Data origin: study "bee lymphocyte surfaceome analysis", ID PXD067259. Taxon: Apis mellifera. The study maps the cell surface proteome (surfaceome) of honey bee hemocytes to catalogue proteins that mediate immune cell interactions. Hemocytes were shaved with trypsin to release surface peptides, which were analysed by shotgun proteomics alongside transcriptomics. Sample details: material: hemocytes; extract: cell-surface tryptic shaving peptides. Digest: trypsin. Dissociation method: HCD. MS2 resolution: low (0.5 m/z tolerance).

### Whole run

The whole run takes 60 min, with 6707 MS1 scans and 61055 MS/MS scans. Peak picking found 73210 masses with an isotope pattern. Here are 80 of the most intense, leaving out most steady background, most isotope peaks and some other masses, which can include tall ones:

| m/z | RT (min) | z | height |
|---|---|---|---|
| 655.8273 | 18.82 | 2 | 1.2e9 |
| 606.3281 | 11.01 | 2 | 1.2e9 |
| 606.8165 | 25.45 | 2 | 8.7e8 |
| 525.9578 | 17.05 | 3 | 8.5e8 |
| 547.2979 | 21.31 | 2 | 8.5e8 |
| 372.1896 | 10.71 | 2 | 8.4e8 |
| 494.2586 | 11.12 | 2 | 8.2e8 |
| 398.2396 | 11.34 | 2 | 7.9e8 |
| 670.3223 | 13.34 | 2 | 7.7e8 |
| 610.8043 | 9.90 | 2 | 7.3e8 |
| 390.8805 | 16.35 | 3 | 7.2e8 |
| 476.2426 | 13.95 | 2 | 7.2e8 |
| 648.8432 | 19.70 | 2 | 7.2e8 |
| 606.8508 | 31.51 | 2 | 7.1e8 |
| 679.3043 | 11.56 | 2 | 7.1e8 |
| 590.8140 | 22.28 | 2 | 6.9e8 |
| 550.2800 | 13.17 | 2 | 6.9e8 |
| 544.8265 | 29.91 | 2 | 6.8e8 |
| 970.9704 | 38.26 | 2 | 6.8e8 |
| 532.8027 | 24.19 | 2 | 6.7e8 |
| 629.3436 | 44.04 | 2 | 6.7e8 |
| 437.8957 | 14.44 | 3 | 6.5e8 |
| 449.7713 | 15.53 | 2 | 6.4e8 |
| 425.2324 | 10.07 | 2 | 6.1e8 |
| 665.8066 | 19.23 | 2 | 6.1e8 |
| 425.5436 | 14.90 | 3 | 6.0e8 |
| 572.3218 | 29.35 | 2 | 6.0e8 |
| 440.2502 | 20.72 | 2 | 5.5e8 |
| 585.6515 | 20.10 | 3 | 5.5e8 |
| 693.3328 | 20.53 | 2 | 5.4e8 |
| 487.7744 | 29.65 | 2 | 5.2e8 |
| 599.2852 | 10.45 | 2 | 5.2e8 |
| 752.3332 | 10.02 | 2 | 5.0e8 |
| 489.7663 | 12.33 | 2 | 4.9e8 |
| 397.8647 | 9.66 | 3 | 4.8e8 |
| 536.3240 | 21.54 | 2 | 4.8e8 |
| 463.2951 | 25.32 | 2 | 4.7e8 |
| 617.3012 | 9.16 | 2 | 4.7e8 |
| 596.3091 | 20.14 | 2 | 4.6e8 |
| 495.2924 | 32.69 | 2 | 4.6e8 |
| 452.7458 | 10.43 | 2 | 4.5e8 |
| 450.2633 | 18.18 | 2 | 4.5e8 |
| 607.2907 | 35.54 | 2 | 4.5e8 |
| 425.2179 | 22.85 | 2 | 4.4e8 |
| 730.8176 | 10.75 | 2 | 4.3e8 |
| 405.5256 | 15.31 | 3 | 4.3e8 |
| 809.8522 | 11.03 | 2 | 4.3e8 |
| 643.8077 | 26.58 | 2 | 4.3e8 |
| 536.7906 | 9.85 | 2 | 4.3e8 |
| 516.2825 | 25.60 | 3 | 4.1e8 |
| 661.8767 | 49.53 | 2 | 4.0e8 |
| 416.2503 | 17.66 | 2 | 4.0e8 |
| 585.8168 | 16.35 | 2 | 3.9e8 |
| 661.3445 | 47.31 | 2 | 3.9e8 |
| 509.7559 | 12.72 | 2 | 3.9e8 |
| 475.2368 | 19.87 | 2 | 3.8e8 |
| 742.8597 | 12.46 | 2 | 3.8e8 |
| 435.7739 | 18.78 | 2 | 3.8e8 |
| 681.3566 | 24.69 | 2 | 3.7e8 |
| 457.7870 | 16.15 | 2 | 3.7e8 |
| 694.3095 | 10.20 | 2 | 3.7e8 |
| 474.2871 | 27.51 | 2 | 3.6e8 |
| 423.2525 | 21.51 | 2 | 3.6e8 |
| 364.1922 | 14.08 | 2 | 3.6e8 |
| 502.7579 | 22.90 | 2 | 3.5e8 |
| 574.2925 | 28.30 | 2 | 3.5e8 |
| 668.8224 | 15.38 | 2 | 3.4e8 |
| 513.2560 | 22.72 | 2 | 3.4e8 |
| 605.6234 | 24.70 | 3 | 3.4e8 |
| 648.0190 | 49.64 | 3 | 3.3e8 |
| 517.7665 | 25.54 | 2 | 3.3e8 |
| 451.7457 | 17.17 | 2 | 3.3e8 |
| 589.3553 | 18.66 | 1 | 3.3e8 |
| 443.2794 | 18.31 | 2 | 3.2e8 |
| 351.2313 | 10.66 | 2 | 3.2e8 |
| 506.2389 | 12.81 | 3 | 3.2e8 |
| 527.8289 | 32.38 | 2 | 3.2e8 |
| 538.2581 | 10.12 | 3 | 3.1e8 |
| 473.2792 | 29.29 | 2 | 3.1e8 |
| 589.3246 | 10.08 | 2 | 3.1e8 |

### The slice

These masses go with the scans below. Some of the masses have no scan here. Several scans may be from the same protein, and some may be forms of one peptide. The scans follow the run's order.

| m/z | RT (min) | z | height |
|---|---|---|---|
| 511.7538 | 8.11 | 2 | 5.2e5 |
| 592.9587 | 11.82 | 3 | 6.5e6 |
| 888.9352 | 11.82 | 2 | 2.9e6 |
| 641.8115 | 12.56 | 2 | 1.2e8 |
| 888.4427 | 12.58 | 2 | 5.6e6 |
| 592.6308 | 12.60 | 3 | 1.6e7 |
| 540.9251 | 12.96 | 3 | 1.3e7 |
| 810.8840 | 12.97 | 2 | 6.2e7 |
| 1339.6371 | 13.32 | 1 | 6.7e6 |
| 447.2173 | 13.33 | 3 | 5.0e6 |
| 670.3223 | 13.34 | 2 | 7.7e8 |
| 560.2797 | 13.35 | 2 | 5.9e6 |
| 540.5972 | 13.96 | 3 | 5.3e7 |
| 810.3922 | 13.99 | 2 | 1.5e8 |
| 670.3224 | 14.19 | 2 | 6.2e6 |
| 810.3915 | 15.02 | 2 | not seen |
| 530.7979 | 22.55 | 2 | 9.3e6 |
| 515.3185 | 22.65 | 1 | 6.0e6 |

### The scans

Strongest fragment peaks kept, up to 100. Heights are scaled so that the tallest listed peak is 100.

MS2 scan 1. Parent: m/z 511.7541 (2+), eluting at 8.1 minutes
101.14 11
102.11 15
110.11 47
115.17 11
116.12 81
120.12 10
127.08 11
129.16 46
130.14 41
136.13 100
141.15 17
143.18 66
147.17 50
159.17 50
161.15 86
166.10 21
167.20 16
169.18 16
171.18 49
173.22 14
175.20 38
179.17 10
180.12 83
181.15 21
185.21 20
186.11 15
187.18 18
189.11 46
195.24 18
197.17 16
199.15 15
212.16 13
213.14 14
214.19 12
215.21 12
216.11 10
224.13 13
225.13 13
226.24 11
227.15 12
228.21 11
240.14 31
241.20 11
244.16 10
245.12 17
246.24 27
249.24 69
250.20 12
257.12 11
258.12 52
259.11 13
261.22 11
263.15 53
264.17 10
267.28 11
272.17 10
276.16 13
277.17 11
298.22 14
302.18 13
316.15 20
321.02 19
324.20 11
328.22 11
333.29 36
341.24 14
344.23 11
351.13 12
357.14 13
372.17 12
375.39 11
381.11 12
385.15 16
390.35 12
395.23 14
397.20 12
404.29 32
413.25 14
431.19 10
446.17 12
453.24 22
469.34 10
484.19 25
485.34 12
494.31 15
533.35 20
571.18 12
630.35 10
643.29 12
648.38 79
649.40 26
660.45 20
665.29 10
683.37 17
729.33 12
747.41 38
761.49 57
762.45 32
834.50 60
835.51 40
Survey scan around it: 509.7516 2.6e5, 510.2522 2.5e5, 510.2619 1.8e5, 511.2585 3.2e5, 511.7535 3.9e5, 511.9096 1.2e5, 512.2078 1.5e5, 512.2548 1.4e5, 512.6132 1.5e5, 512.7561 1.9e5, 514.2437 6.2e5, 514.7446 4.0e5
Interpreted peaks: 147.17 is y1 +K; 246.24 is y2 +V; 333.29 is y3 +S; 404.29 is y4 +A; 533.35 is y5 +E; 648.38 is y6 +D; 747.41 is y7 +V; 834.50 is y8 +S; 189.11 is b2 +ST; 276.16 is b3 +S; 129.16 is y1-H2O; 630.35 is y6-H2O; 171.18 is b2-H2O; 258.12 is b3-H2O; 357.14 is b4-H2O; 161.15 is a2; 649.40 is y6 iso1; 835.51 is y8 iso1
Assignment: STSVDEASVK
ID confidence: 99%
Source protein: Collagen alpha-1(IV) chain isoform X1 (LOC725926, A0A7M7G9D4)

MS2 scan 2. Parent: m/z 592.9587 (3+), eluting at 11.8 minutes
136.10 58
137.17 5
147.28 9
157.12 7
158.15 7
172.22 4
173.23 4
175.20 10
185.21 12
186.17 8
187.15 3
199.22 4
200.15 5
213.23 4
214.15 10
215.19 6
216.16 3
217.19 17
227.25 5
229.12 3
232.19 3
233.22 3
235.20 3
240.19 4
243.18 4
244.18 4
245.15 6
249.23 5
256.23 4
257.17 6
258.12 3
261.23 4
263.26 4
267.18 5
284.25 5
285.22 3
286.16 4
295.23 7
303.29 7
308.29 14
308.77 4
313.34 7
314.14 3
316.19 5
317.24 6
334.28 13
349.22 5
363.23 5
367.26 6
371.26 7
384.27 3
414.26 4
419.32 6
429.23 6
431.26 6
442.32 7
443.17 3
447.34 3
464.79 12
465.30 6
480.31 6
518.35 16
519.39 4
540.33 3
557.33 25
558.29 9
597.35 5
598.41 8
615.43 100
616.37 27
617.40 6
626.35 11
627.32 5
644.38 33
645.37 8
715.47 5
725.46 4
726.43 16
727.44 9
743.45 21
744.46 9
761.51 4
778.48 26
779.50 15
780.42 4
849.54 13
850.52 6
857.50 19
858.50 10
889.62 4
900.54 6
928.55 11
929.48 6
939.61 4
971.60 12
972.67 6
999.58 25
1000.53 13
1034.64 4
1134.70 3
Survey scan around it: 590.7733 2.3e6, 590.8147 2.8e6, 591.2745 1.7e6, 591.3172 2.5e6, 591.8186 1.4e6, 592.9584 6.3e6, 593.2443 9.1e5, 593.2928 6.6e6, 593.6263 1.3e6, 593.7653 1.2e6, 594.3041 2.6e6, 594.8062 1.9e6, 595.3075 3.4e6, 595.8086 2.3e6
Interpreted peaks: 175.20 is y1 +R; 232.19 is y2 +G; 303.29 is y3 +A; 431.26 is y4 +Q; 518.35 is y5 +S; 615.43 is y6 +P; 308.29 is y6^2; 778.48 is y7 +Y; 849.54 is y8 +A; 1034.64 is y10 +NA; 256.23 is b2 +RV; 371.26 is b3 +D; 442.32 is b4 +A; 557.33 is b5 +N(+0.98); 644.38 is b6 +S; 743.45 is b7 +V; 857.50 is b8 +N; 928.55 is b9 +A; 464.79 is b9^2; 999.58 is b10 +A; 158.15 is y1-NH3; 214.15 is y2-H2O; 597.35 is y6-H2O; 598.41 is y6-NH3; 540.33 is b5-NH3; 626.35 is b6-H2O; 725.46 is b7-H2O; 726.43 is b7-NH3; 136.10 is Imm-Y; 519.39 is y5 iso1; 558.29 is b5 iso1; 616.37 is y6 iso1; 645.37 is b6 iso1; 727.44 is b7-NH3 iso1; 744.46 is b7 iso1; 779.50 is y7 iso1; 850.52 is y8 iso1; 858.50 is b8 iso1; 929.48 is b9 iso1; 1000.53 is b10 iso1
Assignment: RVDAN(+0.98)SVNAAYPSQAGR
ID confidence: 95%
Source protein: Collagen alpha-1(IV) chain isoform X1 (LOC725926, A0A7M7G9D4)

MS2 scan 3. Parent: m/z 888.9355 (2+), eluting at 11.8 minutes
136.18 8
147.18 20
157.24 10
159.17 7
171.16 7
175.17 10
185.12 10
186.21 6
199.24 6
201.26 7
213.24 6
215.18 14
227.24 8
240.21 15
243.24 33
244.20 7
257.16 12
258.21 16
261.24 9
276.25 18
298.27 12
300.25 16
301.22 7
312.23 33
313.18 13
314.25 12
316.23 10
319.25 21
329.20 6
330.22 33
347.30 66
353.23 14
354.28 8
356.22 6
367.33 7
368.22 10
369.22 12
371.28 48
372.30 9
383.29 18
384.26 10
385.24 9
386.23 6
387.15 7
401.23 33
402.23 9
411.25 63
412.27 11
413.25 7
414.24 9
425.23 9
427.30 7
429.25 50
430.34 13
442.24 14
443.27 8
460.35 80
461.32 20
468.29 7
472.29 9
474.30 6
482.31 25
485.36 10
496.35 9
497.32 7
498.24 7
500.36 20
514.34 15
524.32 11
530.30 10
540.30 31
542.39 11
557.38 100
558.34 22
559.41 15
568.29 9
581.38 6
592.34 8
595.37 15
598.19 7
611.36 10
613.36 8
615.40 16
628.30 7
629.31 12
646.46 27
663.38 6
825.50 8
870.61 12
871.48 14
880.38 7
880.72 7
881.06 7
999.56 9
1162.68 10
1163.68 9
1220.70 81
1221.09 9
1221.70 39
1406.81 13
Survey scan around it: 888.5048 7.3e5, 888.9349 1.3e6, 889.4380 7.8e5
Same neutral mass as scan 2, in a different charge state and at about the same time. Recurring here: scan 2's b3, b4, b5, b10, y1 and y6.
Interpreted peaks: 175.17 is y1 +R; 615.40 is y6; 1220.70 is y12; 1406.81 is y14 +AN(+0.98); 371.28 is b3 +RVD; 442.24 is b4 +A; 557.38 is b5 +N(+0.98); 429.25 is b8^2 +SVN; 999.56 is b10 +AA; 1162.68 is b11 +Y; 157.24 is y1-H2O; 215.18 is y2-NH3; 353.23 is b3-H2O; 540.30 is b5-NH3; 414.24 is a4 or y4-NH3; 425.23 is b4-NH3 or y8^2; 500.36 is y5-H2O or b10^2; 136.18 is Imm-Y; 372.30 is b3 iso1; 558.34 is b5 iso1; 1163.68 is b11 iso1
Assignment: RVDAN(+0.98)SVNAAYPSQAGR
ID confidence: 99%
Source protein: Collagen alpha-1(IV) chain isoform X1 (LOC725926, A0A7M7G9D4)

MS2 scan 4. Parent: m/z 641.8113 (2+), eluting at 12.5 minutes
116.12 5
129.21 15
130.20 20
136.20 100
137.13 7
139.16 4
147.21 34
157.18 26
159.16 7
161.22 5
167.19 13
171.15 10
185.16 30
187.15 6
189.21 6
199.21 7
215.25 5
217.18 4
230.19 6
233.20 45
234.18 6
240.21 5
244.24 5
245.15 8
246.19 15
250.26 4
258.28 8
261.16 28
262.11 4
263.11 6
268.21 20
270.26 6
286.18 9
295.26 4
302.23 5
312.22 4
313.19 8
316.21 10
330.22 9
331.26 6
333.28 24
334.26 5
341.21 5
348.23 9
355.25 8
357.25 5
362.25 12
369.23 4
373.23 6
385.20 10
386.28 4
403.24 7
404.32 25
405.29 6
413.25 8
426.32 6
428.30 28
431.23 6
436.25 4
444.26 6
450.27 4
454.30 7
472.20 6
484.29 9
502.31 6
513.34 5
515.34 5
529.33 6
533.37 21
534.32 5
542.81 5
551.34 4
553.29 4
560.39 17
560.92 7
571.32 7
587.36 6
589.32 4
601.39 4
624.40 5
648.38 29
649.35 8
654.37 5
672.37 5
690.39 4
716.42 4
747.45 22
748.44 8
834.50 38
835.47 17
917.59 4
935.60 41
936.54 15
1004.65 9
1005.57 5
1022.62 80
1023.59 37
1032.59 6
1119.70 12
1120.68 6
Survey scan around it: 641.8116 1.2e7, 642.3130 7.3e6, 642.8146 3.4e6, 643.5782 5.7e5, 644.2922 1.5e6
Against scan 1, this peptide measures about 260.11 Da heavier. Shared peaks include scan 1's y1, y2, y3, y4, y5, y6, y7 and y8.
Interpreted peaks: 147.21 is y1 +K; 246.19 is y2 +V; 333.28 is y3 +S; 404.32 is y4 +A; 533.37 is y5 +E; 648.38 is y6 +D; 747.45 is y7 +V; 834.50 is y8 +S; 935.60 is y9 +T; 1022.62 is y10 +S; 1119.70 is y11 +P; 560.39 is y11^2; 261.16 is b2 +YP; 348.23 is b3 +S; 129.21 is y1-H2O; 130.20 is y1-NH3; 316.21 is y3-NH3; 515.34 is y5-H2O; 917.59 is y9-H2O; 1004.65 is y10-H2O; 330.22 is b3-H2O; 431.23 is b4-H2O; 233.20 is a2; 405.29 is y4 iso1; 534.32 is y5 iso1; 649.35 is y6 iso1; 748.44 is y7 iso1; 835.47 is y8 iso1; 936.54 is y9 iso1; 1023.59 is y10 iso1; 1120.68 is y11 iso1
Assignment: YPSTSVDEASVK
ID confidence: 99%
Source protein: Collagen alpha-1(IV) chain isoform X1 (LOC725926, A0A7M7G9D4)

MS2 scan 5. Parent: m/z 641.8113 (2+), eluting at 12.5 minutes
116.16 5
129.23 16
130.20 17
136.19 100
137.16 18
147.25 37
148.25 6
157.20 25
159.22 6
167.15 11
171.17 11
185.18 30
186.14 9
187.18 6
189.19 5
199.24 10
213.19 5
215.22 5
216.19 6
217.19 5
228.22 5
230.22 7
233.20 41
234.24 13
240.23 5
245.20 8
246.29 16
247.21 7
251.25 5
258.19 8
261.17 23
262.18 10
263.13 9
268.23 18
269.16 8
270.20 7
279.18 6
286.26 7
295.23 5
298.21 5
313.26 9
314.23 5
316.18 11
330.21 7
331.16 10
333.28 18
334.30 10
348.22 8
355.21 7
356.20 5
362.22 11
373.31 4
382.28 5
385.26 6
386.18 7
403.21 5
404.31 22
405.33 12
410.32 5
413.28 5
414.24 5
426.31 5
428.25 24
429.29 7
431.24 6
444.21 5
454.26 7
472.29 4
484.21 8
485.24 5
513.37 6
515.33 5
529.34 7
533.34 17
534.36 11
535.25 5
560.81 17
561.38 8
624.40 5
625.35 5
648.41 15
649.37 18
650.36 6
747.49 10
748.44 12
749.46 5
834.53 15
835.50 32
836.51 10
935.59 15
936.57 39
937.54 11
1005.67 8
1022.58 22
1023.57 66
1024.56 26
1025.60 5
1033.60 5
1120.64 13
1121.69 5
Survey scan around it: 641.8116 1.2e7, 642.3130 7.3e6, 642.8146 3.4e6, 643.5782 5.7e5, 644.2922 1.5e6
The same precursor as scan 4 and at about the same time. The peaks in common include that scan's y3, y4, y5, y6, y7, y8, y9 and y10.
Interpreted peaks: 147.25 is y1 +K; 246.29 is y2 +V; 333.28 is y3 +S; 404.31 is y4 +A; 533.34 is y5 +E; 648.41 is y6 +D; 747.49 is y7 +V; 834.53 is y8 +S; 935.59 is y9 +T; 1022.58 is y10 +S; 261.17 is b2 +YP; 348.22 is b3 +S; 129.23 is y1-H2O; 130.20 is y1-NH3; 228.22 is y2-H2O; 515.33 is y5-H2O; 330.21 is b3-H2O; 431.24 is b4-H2O; 233.20 is a2
Assignment: YPSTSVDEASVK
ID confidence: 99%
Source protein: Collagen alpha-1(IV) chain isoform X1 (LOC725926, A0A7M7G9D4)

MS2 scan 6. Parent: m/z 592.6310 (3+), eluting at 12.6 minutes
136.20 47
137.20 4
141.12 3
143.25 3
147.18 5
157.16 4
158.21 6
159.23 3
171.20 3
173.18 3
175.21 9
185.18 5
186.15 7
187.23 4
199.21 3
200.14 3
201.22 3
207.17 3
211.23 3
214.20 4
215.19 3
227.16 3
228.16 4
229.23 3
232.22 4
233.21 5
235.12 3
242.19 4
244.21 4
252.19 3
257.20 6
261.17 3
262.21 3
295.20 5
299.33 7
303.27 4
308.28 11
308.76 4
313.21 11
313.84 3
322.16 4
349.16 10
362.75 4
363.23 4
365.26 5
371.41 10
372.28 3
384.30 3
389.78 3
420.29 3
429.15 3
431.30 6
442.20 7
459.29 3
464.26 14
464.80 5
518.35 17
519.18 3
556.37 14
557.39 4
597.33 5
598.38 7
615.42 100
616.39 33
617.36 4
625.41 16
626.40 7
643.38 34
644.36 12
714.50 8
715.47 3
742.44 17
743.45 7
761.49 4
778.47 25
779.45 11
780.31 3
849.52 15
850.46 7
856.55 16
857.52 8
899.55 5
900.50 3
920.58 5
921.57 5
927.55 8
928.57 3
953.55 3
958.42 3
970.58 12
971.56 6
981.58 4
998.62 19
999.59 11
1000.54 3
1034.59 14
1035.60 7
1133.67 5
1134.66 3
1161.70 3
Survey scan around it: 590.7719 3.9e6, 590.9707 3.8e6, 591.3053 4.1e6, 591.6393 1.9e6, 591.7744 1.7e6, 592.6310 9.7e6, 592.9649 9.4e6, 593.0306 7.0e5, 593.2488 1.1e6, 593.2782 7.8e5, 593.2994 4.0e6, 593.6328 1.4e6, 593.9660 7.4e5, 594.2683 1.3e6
Compared with scan 2, the neutral mass is about 0.98 Da lighter. Shared peaks include scan 2's y3, y4, y5, y6, y6^2, y7, y8 and y10.
Interpreted peaks: 175.21 is y1 +R; 232.22 is y2 +G; 303.27 is y3 +A; 431.30 is y4 +Q; 518.35 is y5 +S; 615.42 is y6 +P; 308.28 is y6^2; 778.47 is y7 +Y; 849.52 is y8 +A; 920.58 is y9 +A; 1034.59 is y10 +N; 1133.67 is y11 +V; 371.41 is b3 +RVD; 556.37 is b5 +AN; 643.38 is b6 +S; 742.44 is b7 +V; 856.55 is b8 +N; 927.55 is b9 +A; 464.26 is b9^2; 998.62 is b10 +A; 1161.70 is b11 +Y; 157.16 is y1-H2O; 158.21 is y1-NH3; 214.20 is y2-H2O; 598.38 is y6-NH3; 625.41 is b6-H2O; 313.21 is b6-H2O^2; 970.58 is a10; 136.20 is Imm-Y; 372.28 is b3 iso1; 519.18 is y5 iso1; 557.39 is b5 iso1; 616.39 is y6 iso1; 644.36 is b6 iso1; 743.45 is b7 iso1; 779.45 is y7 iso1; 850.46 is y8 iso1; 857.52 is b8 iso1; 928.57 is b9 iso1; 999.59 is b10 iso1; 1035.60 is y10 iso1; 1134.66 is y11 iso1
Assignment: RVDANSVNAAYPSQAGR
ID confidence: 99%
Source protein: Collagen alpha-1(IV) chain isoform X1 (LOC725926, A0A7M7G9D4)

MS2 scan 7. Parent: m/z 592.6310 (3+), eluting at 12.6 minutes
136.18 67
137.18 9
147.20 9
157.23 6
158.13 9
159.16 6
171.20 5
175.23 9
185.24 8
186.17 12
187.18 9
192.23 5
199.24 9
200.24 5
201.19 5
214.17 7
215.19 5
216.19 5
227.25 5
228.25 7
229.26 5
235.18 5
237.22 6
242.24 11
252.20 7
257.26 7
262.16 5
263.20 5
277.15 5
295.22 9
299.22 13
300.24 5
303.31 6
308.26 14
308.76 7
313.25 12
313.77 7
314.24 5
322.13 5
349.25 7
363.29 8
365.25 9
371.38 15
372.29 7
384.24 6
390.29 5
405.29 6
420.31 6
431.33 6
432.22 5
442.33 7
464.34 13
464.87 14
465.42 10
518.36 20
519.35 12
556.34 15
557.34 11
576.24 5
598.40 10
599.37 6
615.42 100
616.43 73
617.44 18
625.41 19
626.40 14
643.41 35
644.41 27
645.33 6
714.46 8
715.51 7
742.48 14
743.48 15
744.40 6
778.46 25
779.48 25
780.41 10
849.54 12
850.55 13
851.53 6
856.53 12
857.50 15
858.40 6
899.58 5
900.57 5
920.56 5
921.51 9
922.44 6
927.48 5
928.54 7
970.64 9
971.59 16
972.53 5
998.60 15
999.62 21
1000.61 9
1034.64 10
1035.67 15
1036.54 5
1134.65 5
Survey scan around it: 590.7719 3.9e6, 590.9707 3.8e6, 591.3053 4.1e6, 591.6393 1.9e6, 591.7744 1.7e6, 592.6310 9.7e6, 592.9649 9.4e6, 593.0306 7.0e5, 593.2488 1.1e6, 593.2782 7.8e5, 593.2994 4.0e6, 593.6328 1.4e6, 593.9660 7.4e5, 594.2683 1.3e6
Same precursor as scan 6 and at about the same time. The peaks in common include scan 6's y4, y5, y6, y6^2, y7, y8, y9 and y10.
Interpreted peaks: 175.23 is y1 +R; 303.31 is y3 +AG; 431.33 is y4 +Q; 518.36 is y5 +S; 615.42 is y6 +P; 308.26 is y6^2; 778.46 is y7 +Y; 849.54 is y8 +A; 920.56 is y9 +A; 1034.64 is y10 +N; 371.38 is b3 +RVD; 186.17 is b3^2; 442.33 is b4 +A; 556.34 is b5 +N; 643.41 is b6 +S; 742.48 is b7 +V; 856.53 is b8 +N; 927.48 is b9 +A; 464.34 is b9^2; 998.60 is b10 +A; 157.23 is y1-H2O; 158.13 is y1-NH3; 214.17 is y2-H2O; 598.40 is y6-NH3; 625.41 is b6-H2O; 228.25 is a2; 136.18 is Imm-Y
Assignment: RVDANSVNAAYPSQAGR
ID confidence: 99%
Source protein: Collagen alpha-1(IV) chain isoform X1 (LOC725926, A0A7M7G9D4)

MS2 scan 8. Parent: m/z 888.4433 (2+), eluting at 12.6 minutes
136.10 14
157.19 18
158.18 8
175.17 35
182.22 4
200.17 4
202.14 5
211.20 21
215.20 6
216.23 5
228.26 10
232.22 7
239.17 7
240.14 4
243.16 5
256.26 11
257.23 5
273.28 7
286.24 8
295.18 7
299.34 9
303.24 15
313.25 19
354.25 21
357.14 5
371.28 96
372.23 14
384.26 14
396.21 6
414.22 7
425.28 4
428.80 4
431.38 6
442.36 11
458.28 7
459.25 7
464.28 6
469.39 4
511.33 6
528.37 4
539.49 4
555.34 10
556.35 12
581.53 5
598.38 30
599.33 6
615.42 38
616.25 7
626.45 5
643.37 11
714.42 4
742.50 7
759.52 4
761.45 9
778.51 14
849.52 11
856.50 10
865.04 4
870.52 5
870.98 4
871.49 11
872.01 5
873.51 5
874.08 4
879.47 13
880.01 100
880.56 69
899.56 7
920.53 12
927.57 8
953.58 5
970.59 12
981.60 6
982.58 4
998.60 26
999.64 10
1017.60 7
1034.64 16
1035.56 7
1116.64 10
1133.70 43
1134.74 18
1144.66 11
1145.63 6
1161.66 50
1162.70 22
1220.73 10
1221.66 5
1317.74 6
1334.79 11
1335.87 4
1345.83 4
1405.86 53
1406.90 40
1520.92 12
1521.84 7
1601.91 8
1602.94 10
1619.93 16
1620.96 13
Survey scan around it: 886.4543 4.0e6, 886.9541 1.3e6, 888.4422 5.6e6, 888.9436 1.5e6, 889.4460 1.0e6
Same neutral mass as scan 6, in a different charge state and at about the same time. Shared peaks include scan 6's y3, y4, y6, y7, y8, y9, y10 and y11.
Interpreted peaks: 175.17 is y1 +R; 232.22 is y2 +G; 303.24 is y3 +A; 431.38 is y4 +Q; 615.42 is y6 +PS; 778.51 is y7 +Y; 849.52 is y8 +A; 920.53 is y9 +A; 1034.64 is y10 +N; 1133.70 is y11 +V; 1220.73 is y12 +S; 1334.79 is y13 +N; 1405.86 is y14 +A; 1520.92 is y15 +D; 1619.93 is y16 +V; 256.26 is b2 +RV; 371.28 is b3 +D; 442.36 is b4 +A; 556.35 is b5 +N; 643.37 is b6 +S; 742.50 is b7 +V; 856.50 is b8 +N; 927.57 is b9 +A; 998.60 is b10 +A; 1161.66 is b11 +Y; 1345.83 is b13 +PS; 157.19 is y1-H2O; 215.20 is y2-NH3; 286.24 is y3-NH3; 598.38 is y6-NH3; 1017.60 is y10-NH3; 1116.64 is y11-NH3; 1602.94 is y16-NH3; 239.17 is b2-NH3; 354.25 is b3-NH3; 539.49 is b5-NH3; 626.45 is b6-NH3; 981.60 is b10-NH3; 1144.66 is b11-NH3; 228.26 is a2; 528.37 is a5; 714.42 is a7; 899.56 is a9; 970.59 is a10; 879.47 is precursor-H2O^2; 136.10 is Imm-Y; 372.23 is b3 iso1; 599.33 is y6-NH3 iso1; 616.25 is y6 iso1; 982.58 is b10-NH3 iso1; 999.64 is b10 iso1; 1035.56 is y10 iso1; 1134.74 is y11 iso1; 1145.63 is b11-NH3 iso1; 1162.70 is b11 iso1; 1221.66 is y12 iso1; 1335.87 is y13 iso1; 1406.90 is y14 iso1; 1521.84 is y15 iso1; 1620.96 is y16 iso1
Assignment: RVDANSVNAAYPSQAGR
ID confidence: 99%
Source protein: Collagen alpha-1(IV) chain isoform X1 (LOC725926, A0A7M7G9D4)

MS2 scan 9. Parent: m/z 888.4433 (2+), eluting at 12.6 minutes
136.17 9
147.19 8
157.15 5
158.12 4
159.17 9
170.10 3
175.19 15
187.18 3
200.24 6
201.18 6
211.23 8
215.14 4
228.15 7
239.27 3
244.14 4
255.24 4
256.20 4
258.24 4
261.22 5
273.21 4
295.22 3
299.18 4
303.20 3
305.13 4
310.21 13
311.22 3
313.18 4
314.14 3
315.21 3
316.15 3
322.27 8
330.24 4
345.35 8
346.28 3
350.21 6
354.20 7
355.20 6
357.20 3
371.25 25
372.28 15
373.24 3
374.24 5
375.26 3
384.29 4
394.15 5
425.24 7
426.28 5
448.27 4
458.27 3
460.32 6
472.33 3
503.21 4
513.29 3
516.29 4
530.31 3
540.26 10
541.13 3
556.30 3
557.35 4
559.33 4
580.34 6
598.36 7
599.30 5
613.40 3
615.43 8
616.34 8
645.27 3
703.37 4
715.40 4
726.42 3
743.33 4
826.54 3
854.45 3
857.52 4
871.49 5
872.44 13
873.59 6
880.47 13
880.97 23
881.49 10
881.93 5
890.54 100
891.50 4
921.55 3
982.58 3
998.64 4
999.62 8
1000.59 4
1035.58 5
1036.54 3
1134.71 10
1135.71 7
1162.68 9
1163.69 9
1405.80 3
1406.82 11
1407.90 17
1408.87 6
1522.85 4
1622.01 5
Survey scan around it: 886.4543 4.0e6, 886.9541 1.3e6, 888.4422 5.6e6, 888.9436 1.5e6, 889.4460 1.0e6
The same precursor as scan 8 and at about the same time. Shared peaks include that scan's b2, b3, b5, b10, y1, y3, y6 and y14.
Interpreted peaks: 175.19 is y1 +R; 303.20 is y3 +AG; 615.43 is y6 +PSQ; 1405.80 is y14; 256.20 is b2 +RV; 371.25 is b3 +D; 556.30 is b5 +AN; 998.64 is b10; 157.15 is y1-H2O; 215.14 is y2-NH3; 598.36 is y6-NH3; 239.27 is b2-NH3; 354.20 is b3-NH3; 228.15 is a2; 136.17 is Imm-Y
Assignment: RVDANSVNAAYPSQAGR
ID confidence: 90%
Source protein: Collagen alpha-1(IV) chain isoform X1 (LOC725926, A0A7M7G9D4)

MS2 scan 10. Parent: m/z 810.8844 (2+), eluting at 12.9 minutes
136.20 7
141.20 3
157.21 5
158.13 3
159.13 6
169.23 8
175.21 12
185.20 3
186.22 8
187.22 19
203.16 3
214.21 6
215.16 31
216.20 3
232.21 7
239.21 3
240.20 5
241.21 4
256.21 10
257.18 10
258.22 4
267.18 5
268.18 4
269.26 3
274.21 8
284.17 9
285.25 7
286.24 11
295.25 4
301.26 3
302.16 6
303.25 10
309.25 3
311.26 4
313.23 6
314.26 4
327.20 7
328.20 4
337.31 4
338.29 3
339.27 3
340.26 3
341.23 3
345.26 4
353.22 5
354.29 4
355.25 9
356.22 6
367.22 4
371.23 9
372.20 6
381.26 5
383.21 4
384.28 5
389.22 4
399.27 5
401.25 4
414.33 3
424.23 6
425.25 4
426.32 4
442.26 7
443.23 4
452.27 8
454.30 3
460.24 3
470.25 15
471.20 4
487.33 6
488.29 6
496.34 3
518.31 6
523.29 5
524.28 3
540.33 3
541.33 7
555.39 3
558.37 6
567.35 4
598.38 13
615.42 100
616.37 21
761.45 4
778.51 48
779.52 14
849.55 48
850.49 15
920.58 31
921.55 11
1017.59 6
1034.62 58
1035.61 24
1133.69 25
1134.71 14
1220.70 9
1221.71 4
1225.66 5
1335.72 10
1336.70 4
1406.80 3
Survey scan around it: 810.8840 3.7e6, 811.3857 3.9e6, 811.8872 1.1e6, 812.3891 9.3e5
Relative to scan 2, this peptide measures about 156.10 Da lighter. The peaks in common include that scan's y1, y2, y3, y5, y6, y7, y8 and y10. Moved by the same mass: that scan's b3 to 215.16 (b2 here), b4 to 286.24 (b3 here), b5 to 401.25 (b4 here), b6 to 488.29 (b5 here).
Interpreted peaks: 175.21 is y1 +R; 232.21 is y2 +G; 303.25 is y3 +A; 518.31 is y5 +SQ; 615.42 is y6 +P; 778.51 is y7 +Y; 849.55 is y8 +A; 920.58 is y9 +A; 1034.62 is y10 +N; 1133.69 is y11 +V; 567.35 is y11^2; 1220.70 is y12 +S; 1335.72 is y13 +N(+0.98); 1406.80 is y14 +A; 215.16 is b2 +VD; 286.24 is b3 +A; 401.25 is b4 +N(+0.98); 488.29 is b5 +S; 157.21 is y1-H2O; 214.21 is y2-H2O; 414.33 is y4-NH3; 598.38 is y6-NH3; 1017.59 is y10-NH3; 383.21 is b4-H2O; 384.28 is b4-NH3; 470.25 is b5-H2O; 187.22 is a2; 460.24 is a5; 136.20 is Imm-Y; 616.37 is y6 iso1; 779.52 is y7 iso1; 850.49 is y8 iso1; 921.55 is y9 iso1; 1035.61 is y10 iso1; 1134.71 is y11 iso1; 1221.71 is y12 iso1; 1336.70 is y13 iso1
Assignment: VDAN(+0.98)SVNAAYPSQAGR
ID confidence: 99%
Source protein: Collagen alpha-1(IV) chain isoform X1 (LOC725926, A0A7M7G9D4)

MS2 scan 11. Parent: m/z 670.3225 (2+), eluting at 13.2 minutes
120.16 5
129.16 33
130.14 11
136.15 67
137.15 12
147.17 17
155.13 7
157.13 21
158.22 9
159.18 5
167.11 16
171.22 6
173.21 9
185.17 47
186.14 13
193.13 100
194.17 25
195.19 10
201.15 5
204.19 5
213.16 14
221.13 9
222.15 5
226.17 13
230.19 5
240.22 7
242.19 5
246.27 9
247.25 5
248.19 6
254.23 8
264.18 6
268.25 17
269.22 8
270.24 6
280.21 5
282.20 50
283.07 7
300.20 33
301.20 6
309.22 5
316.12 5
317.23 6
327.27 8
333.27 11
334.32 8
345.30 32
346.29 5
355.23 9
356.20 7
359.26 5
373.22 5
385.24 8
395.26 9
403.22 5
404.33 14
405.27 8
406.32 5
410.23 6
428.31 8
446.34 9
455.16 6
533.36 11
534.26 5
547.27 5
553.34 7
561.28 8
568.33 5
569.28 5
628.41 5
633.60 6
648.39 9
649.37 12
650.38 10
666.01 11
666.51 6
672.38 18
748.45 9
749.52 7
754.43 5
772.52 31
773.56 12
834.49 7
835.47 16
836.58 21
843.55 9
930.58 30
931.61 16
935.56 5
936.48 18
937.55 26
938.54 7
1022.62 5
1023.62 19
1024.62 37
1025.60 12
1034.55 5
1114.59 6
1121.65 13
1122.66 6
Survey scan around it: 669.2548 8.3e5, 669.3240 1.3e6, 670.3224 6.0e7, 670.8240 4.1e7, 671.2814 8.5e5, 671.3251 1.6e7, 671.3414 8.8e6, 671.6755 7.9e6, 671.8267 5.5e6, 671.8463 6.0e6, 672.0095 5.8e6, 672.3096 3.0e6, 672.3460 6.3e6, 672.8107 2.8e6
Compared with scan 4, this peptide measures about 57.02 Da heavier. The peaks in common include scan 4's y2, y3, y4, y5, y6, y8, y9 and y10.
Interpreted peaks: 147.17 is y1 +K; 246.27 is y2 +V; 333.27 is y3 +S; 404.33 is y4 +A; 533.36 is y5 +E; 648.39 is y6 +D; 834.49 is y8 +SV; 935.56 is y9 +T; 1022.62 is y10 +S; 221.13 is b2 +GY; 936.48 is b9; 129.16 is y1-H2O; 300.20 is b3-H2O; 193.13 is a2; 136.15 is Imm-Y
Assignment: GYPSTSVDEASVK
ID confidence: 99%
Source protein: Collagen alpha-1(IV) chain isoform X1 (LOC725926, A0A7M7G9D4)

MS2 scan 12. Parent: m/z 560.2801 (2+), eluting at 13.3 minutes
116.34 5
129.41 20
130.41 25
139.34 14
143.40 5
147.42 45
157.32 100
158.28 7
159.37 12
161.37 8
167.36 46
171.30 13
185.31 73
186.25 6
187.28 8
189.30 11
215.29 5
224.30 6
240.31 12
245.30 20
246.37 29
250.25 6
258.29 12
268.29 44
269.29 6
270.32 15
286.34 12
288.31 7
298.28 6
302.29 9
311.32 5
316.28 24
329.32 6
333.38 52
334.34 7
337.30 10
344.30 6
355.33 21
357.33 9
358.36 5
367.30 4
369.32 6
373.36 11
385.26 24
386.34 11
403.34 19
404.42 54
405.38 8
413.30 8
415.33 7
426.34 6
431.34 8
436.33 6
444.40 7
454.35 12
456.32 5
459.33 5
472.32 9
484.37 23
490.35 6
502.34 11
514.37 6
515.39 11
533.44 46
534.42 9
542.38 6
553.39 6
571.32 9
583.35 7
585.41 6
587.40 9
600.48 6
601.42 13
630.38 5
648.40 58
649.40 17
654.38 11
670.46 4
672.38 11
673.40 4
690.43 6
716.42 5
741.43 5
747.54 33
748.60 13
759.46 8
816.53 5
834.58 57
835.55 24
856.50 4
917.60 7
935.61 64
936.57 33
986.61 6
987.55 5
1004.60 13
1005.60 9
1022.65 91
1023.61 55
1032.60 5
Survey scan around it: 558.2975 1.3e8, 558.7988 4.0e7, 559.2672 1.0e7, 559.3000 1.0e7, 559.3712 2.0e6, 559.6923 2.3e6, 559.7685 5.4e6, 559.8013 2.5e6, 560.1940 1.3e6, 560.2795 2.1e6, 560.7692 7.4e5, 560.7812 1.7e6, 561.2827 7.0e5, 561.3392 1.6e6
Relative to scan 1, this peptide measures about 97.05 Da heavier. The peaks in common include that scan's y1, y2, y3, y4, y5, y6, y7 and y8. Moved by the same mass: scan 1's b2 to 286.34 (b3 here), b3 to 373.36 (b4 here).
Interpreted peaks: 147.42 is y1 +K; 246.37 is y2 +V; 333.38 is y3 +S; 404.42 is y4 +A; 533.44 is y5 +E; 648.40 is y6 +D; 747.54 is y7 +V; 834.58 is y8 +S; 935.61 is y9 +T; 1022.65 is y10 +S; 185.31 is b2 +PS; 286.34 is b3 +T; 373.36 is b4 +S; 472.32 is b5 +V; 587.40 is b6 +D; 716.42 is b7 +E; 515.39 is y5-H2O; 630.38 is y6-H2O; 816.53 is y8-H2O; 917.60 is y9-H2O; 1004.60 is y10-H2O; 268.29 is b3-H2O; 355.33 is b4-H2O; 454.35 is b5-H2O; 856.50 is b9-H2O; 157.32 is a2; 258.29 is a3; 444.40 is a5; 759.46 is a8; 405.38 is y4 iso1; 534.42 is y5 iso1; 649.40 is y6 iso1; 748.60 is y7 iso1; 835.55 is y8 iso1; 936.57 is y9 iso1; 1023.61 is y10 iso1
Assignment: PSTSVDEASVK
ID confidence: 99%
Source protein: Collagen alpha-1(IV) chain isoform X1 (LOC725926, A0A7M7G9D4)

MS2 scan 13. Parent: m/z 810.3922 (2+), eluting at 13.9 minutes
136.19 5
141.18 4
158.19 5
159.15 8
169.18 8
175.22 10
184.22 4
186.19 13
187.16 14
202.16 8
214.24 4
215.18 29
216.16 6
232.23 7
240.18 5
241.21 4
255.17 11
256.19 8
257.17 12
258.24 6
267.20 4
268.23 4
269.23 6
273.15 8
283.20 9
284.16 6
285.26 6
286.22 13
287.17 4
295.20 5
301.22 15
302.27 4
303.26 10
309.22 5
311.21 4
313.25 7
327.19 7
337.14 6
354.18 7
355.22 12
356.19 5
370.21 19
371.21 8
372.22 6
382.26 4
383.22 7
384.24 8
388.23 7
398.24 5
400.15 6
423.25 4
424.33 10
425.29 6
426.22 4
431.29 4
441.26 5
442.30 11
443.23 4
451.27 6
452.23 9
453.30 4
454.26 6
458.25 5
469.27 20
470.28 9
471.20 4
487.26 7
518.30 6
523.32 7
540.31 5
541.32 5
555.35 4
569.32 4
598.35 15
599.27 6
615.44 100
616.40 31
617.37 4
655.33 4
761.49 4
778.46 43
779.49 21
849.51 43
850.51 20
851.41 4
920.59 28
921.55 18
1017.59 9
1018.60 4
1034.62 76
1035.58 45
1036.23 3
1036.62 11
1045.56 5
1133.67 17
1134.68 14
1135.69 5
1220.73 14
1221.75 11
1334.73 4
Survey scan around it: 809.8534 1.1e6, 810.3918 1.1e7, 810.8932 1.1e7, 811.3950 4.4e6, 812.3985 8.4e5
Against scan 10, this peptide measures about 0.98 Da lighter. Shared peaks include scan 10's y5, y6, y7, y8, y9, y10, y11 and y12.
Interpreted peaks: 175.22 is y1 +R; 232.23 is y2 +G; 303.26 is y3 +A; 431.29 is y4 +Q; 518.30 is y5 +S; 615.44 is y6 +P; 778.46 is y7 +Y; 849.51 is y8 +A; 920.59 is y9 +A; 1034.62 is y10 +N; 1133.67 is y11 +V; 1220.73 is y12 +S; 1334.73 is y13 +N; 215.18 is b2 +VD; 286.22 is b3 +A; 487.26 is b5 +NS; 158.19 is y1-NH3; 214.24 is y2-H2O; 598.35 is y6-NH3; 1017.59 is y10-NH3; 268.23 is b3-H2O; 382.26 is b4-H2O; 383.22 is b4-NH3; 469.27 is b5-H2O; 569.32 is b6-NH3; 187.16 is a2; 136.19 is Imm-Y; 599.27 is y6-NH3 iso1; 616.40 is y6 iso1; 779.49 is y7 iso1; 850.51 is y8 iso1; 921.55 is y9 iso1; 1018.60 is y10-NH3 iso1; 1035.58 is y10 iso1; 1134.68 is y11 iso1; 1221.75 is y12 iso1
Assignment: VDANSVNAAYPSQAGR
ID confidence: 99%
Source protein: Collagen alpha-1(IV) chain isoform X1 (LOC725926, A0A7M7G9D4)

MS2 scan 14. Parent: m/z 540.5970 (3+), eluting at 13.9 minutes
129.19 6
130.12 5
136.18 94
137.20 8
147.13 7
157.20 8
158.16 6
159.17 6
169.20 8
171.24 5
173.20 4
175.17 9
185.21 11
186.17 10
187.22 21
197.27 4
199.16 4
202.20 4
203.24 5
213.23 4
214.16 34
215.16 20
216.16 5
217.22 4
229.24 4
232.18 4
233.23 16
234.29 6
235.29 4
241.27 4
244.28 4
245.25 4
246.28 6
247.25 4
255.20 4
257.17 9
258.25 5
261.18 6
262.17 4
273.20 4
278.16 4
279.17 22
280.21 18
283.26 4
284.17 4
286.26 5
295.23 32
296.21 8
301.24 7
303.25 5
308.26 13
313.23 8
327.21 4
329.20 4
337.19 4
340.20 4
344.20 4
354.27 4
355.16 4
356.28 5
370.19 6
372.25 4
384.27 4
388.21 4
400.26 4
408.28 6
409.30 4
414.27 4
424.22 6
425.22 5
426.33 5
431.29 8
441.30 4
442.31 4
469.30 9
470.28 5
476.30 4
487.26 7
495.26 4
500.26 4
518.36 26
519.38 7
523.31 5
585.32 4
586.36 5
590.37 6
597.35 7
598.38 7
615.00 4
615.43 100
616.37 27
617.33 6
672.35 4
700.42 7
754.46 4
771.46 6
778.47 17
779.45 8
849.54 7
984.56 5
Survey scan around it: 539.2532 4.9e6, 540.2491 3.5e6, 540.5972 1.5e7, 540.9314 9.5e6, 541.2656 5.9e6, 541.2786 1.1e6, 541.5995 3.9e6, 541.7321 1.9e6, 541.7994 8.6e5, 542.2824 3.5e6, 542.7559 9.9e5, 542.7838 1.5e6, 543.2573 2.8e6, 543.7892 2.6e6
Same neutral mass as scan 13, in a different charge state and at about the same time. Recurring here: scan 13's y1, y2, y3, y4, y5, y6, y7 and y8.
Interpreted peaks: 175.17 is y1 +R; 232.18 is y2 +G; 303.25 is y3 +A; 431.29 is y4 +Q; 518.36 is y5 +S; 615.43 is y6 +P; 308.26 is y6^2; 778.47 is y7 +Y; 849.54 is y8 +A; 400.26 is b4; 487.26 is b5 +S; 586.36 is b6 +V; 700.42 is b7 +N; 771.46 is b8 +A; 214.16 is y2-H2O; 597.35 is y6-H2O; 469.30 is b5-H2O; 187.22 is a2; 136.18 is Imm-Y; 519.38 is y5 iso1; 616.37 is y6 iso1; 779.45 is y7 iso1
Assignment: VDANSVNAAYPSQAGR
ID confidence: 99%
Source protein: Collagen alpha-1(IV) chain isoform X1 (LOC725926, A0A7M7G9D4)

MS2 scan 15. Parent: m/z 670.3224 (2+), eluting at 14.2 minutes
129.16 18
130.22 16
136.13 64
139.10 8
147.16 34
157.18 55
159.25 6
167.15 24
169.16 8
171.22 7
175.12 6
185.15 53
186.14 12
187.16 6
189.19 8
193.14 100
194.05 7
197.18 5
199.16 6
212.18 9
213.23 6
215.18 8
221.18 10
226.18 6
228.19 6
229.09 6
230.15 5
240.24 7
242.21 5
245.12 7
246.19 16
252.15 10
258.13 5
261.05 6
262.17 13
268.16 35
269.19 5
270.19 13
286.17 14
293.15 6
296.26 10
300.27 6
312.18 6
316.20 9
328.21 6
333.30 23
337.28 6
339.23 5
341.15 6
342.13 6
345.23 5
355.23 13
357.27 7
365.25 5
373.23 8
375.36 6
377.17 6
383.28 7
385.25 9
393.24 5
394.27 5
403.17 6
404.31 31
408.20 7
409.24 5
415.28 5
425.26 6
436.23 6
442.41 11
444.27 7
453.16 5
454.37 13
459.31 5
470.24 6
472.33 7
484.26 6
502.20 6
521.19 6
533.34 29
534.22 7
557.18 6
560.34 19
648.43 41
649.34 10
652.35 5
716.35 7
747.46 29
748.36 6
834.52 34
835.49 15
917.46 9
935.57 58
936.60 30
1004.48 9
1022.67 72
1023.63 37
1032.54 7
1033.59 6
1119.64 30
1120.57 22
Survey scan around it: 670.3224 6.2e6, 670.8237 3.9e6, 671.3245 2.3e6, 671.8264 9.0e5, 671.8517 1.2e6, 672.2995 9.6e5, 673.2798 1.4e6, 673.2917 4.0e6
Same precursor as scan 11. Shared peaks include scan 11's y2, y3, y4, y5, y6, y8, y9 and y10.
Interpreted peaks: 147.16 is y1 +K; 246.19 is y2 +V; 333.30 is y3 +S; 404.31 is y4 +A; 533.34 is y5 +E; 648.43 is y6 +D; 747.46 is y7 +V; 834.52 is y8 +S; 935.57 is y9 +T; 1022.67 is y10 +S; 1119.64 is y11 +P; 560.34 is y11^2; 221.18 is b2 +GY; 129.16 is y1-H2O; 917.46 is y9-H2O; 1004.48 is y10-H2O; 300.27 is b3-H2O; 193.14 is a2; 377.17 is a4; 136.13 is Imm-Y; 534.22 is y5 iso1; 649.34 is y6 iso1; 748.36 is y7 iso1; 835.49 is y8 iso1; 936.60 is y9 iso1; 1023.63 is y10 iso1; 1120.57 is y11 iso1
Assignment: GYPSTSVDEASVK
ID confidence: 99%
Source protein: Collagen alpha-1(IV) chain isoform X1 (LOC725926, A0A7M7G9D4)

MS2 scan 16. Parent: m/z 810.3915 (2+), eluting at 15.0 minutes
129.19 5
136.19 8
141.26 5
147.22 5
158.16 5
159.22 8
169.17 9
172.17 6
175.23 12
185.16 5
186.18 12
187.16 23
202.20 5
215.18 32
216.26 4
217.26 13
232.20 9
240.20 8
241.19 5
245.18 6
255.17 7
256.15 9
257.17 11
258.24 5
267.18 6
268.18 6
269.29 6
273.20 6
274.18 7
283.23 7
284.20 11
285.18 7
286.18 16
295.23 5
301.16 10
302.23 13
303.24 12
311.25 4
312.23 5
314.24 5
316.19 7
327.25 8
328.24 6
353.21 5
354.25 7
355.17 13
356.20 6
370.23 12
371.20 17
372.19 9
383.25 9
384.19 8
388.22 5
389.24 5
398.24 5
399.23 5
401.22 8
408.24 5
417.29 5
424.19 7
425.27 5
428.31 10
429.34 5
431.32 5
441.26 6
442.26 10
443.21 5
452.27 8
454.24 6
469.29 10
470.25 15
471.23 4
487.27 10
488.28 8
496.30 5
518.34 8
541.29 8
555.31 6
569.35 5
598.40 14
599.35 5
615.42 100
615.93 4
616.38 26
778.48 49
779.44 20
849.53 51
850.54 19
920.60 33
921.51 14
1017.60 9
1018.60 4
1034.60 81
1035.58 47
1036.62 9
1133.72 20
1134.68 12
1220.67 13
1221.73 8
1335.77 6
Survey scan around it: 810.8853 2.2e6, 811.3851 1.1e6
Same neutral mass as scan 14, in a different charge state. Shared peaks include that scan's y1, y2, y3, y4, y5, y6, y7 and y8.
Interpreted peaks: 175.23 is y1 +R; 232.20 is y2 +G; 303.24 is y3 +A; 431.32 is y4 +Q; 518.34 is y5 +S; 615.42 is y6 +P; 778.48 is y7 +Y; 849.53 is y8 +A; 920.60 is y9 +A; 1034.60 is y10 +N; 1133.72 is y11 +V; 1220.67 is y12 +S; 215.18 is b2 +VD; 286.18 is b3 +A; 487.27 is b5 +NS; 158.16 is y1-NH3; 598.40 is y6-NH3; 1017.60 is y10-NH3; 268.18 is b3-H2O; 383.25 is b4-NH3; 469.29 is b5-H2O; 470.25 is b5-NH3; 569.35 is b6-NH3; 187.16 is a2; 136.19 is Imm-Y; 471.23 is b5-NH3 iso1; 599.35 is y6-NH3 iso1; 779.44 is y7 iso1; 850.54 is y8 iso1; 921.51 is y9 iso1; 1018.60 is y10-NH3 iso1; 1035.58 is y10 iso1; 1134.68 is y11 iso1; 1221.73 is y12 iso1
Assignment: VDANSVNAAYPSQAGR
ID confidence: 99%
Source protein: Collagen alpha-1(IV) chain isoform X1 (LOC725926, A0A7M7G9D4)

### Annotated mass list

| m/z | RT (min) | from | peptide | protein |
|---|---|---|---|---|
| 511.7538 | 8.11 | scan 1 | STSVDEASVK | Collagen alpha-1(IV) chain isoform X1 (A0A7M7G9D4) |
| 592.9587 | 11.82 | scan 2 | RVDAN(+0.98)SVNAAYPSQAGR | Collagen alpha-1(IV) chain isoform X1 (A0A7M7G9D4) |
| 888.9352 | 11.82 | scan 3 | RVDAN(+0.98)SVNAAYPSQAGR | Collagen alpha-1(IV) chain isoform X1 (A0A7M7G9D4) |
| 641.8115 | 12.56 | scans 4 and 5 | YPSTSVDEASVK | Collagen alpha-1(IV) chain isoform X1 (A0A7M7G9D4) |
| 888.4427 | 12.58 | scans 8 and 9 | RVDANSVNAAYPSQAGR | Collagen alpha-1(IV) chain isoform X1 (A0A7M7G9D4) |
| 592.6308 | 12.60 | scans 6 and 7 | RVDANSVNAAYPSQAGR | Collagen alpha-1(IV) chain isoform X1 (A0A7M7G9D4) |
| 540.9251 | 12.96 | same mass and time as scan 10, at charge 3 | VDAN(+0.98)SVNAAYPSQAGR | Collagen alpha-1(IV) chain isoform X1 (A0A7M7G9D4) |
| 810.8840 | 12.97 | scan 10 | VDAN(+0.98)SVNAAYPSQAGR | Collagen alpha-1(IV) chain isoform X1 (A0A7M7G9D4) |
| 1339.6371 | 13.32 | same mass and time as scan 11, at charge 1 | GYPSTSVDEASVK | Collagen alpha-1(IV) chain isoform X1 (A0A7M7G9D4) |
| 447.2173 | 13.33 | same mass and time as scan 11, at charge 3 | GYPSTSVDEASVK | Collagen alpha-1(IV) chain isoform X1 (A0A7M7G9D4) |
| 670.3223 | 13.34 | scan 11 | GYPSTSVDEASVK | Collagen alpha-1(IV) chain isoform X1 (A0A7M7G9D4) |
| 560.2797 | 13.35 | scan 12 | PSTSVDEASVK | Collagen alpha-1(IV) chain isoform X1 (A0A7M7G9D4) |
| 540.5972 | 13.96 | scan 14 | VDANSVNAAYPSQAGR | Collagen alpha-1(IV) chain isoform X1 (A0A7M7G9D4) |
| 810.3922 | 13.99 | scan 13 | VDANSVNAAYPSQAGR | Collagen alpha-1(IV) chain isoform X1 (A0A7M7G9D4) |
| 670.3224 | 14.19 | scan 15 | GYPSTSVDEASVK | Collagen alpha-1(IV) chain isoform X1 (A0A7M7G9D4) |
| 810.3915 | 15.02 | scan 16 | VDANSVNAAYPSQAGR | Collagen alpha-1(IV) chain isoform X1 (A0A7M7G9D4) |
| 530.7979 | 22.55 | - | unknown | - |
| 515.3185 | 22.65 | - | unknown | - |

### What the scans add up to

- Scans 1, 2, 3, 4, 5, 6, 7, 8, 9, 10, 11, 12, 13, 14, 15 and 16: 6 peptides of Collagen alpha-1(IV) chain isoform X1 (LOC725926, A0A7M7G9D4). These scans cover residues 276-305 of its 444 residues.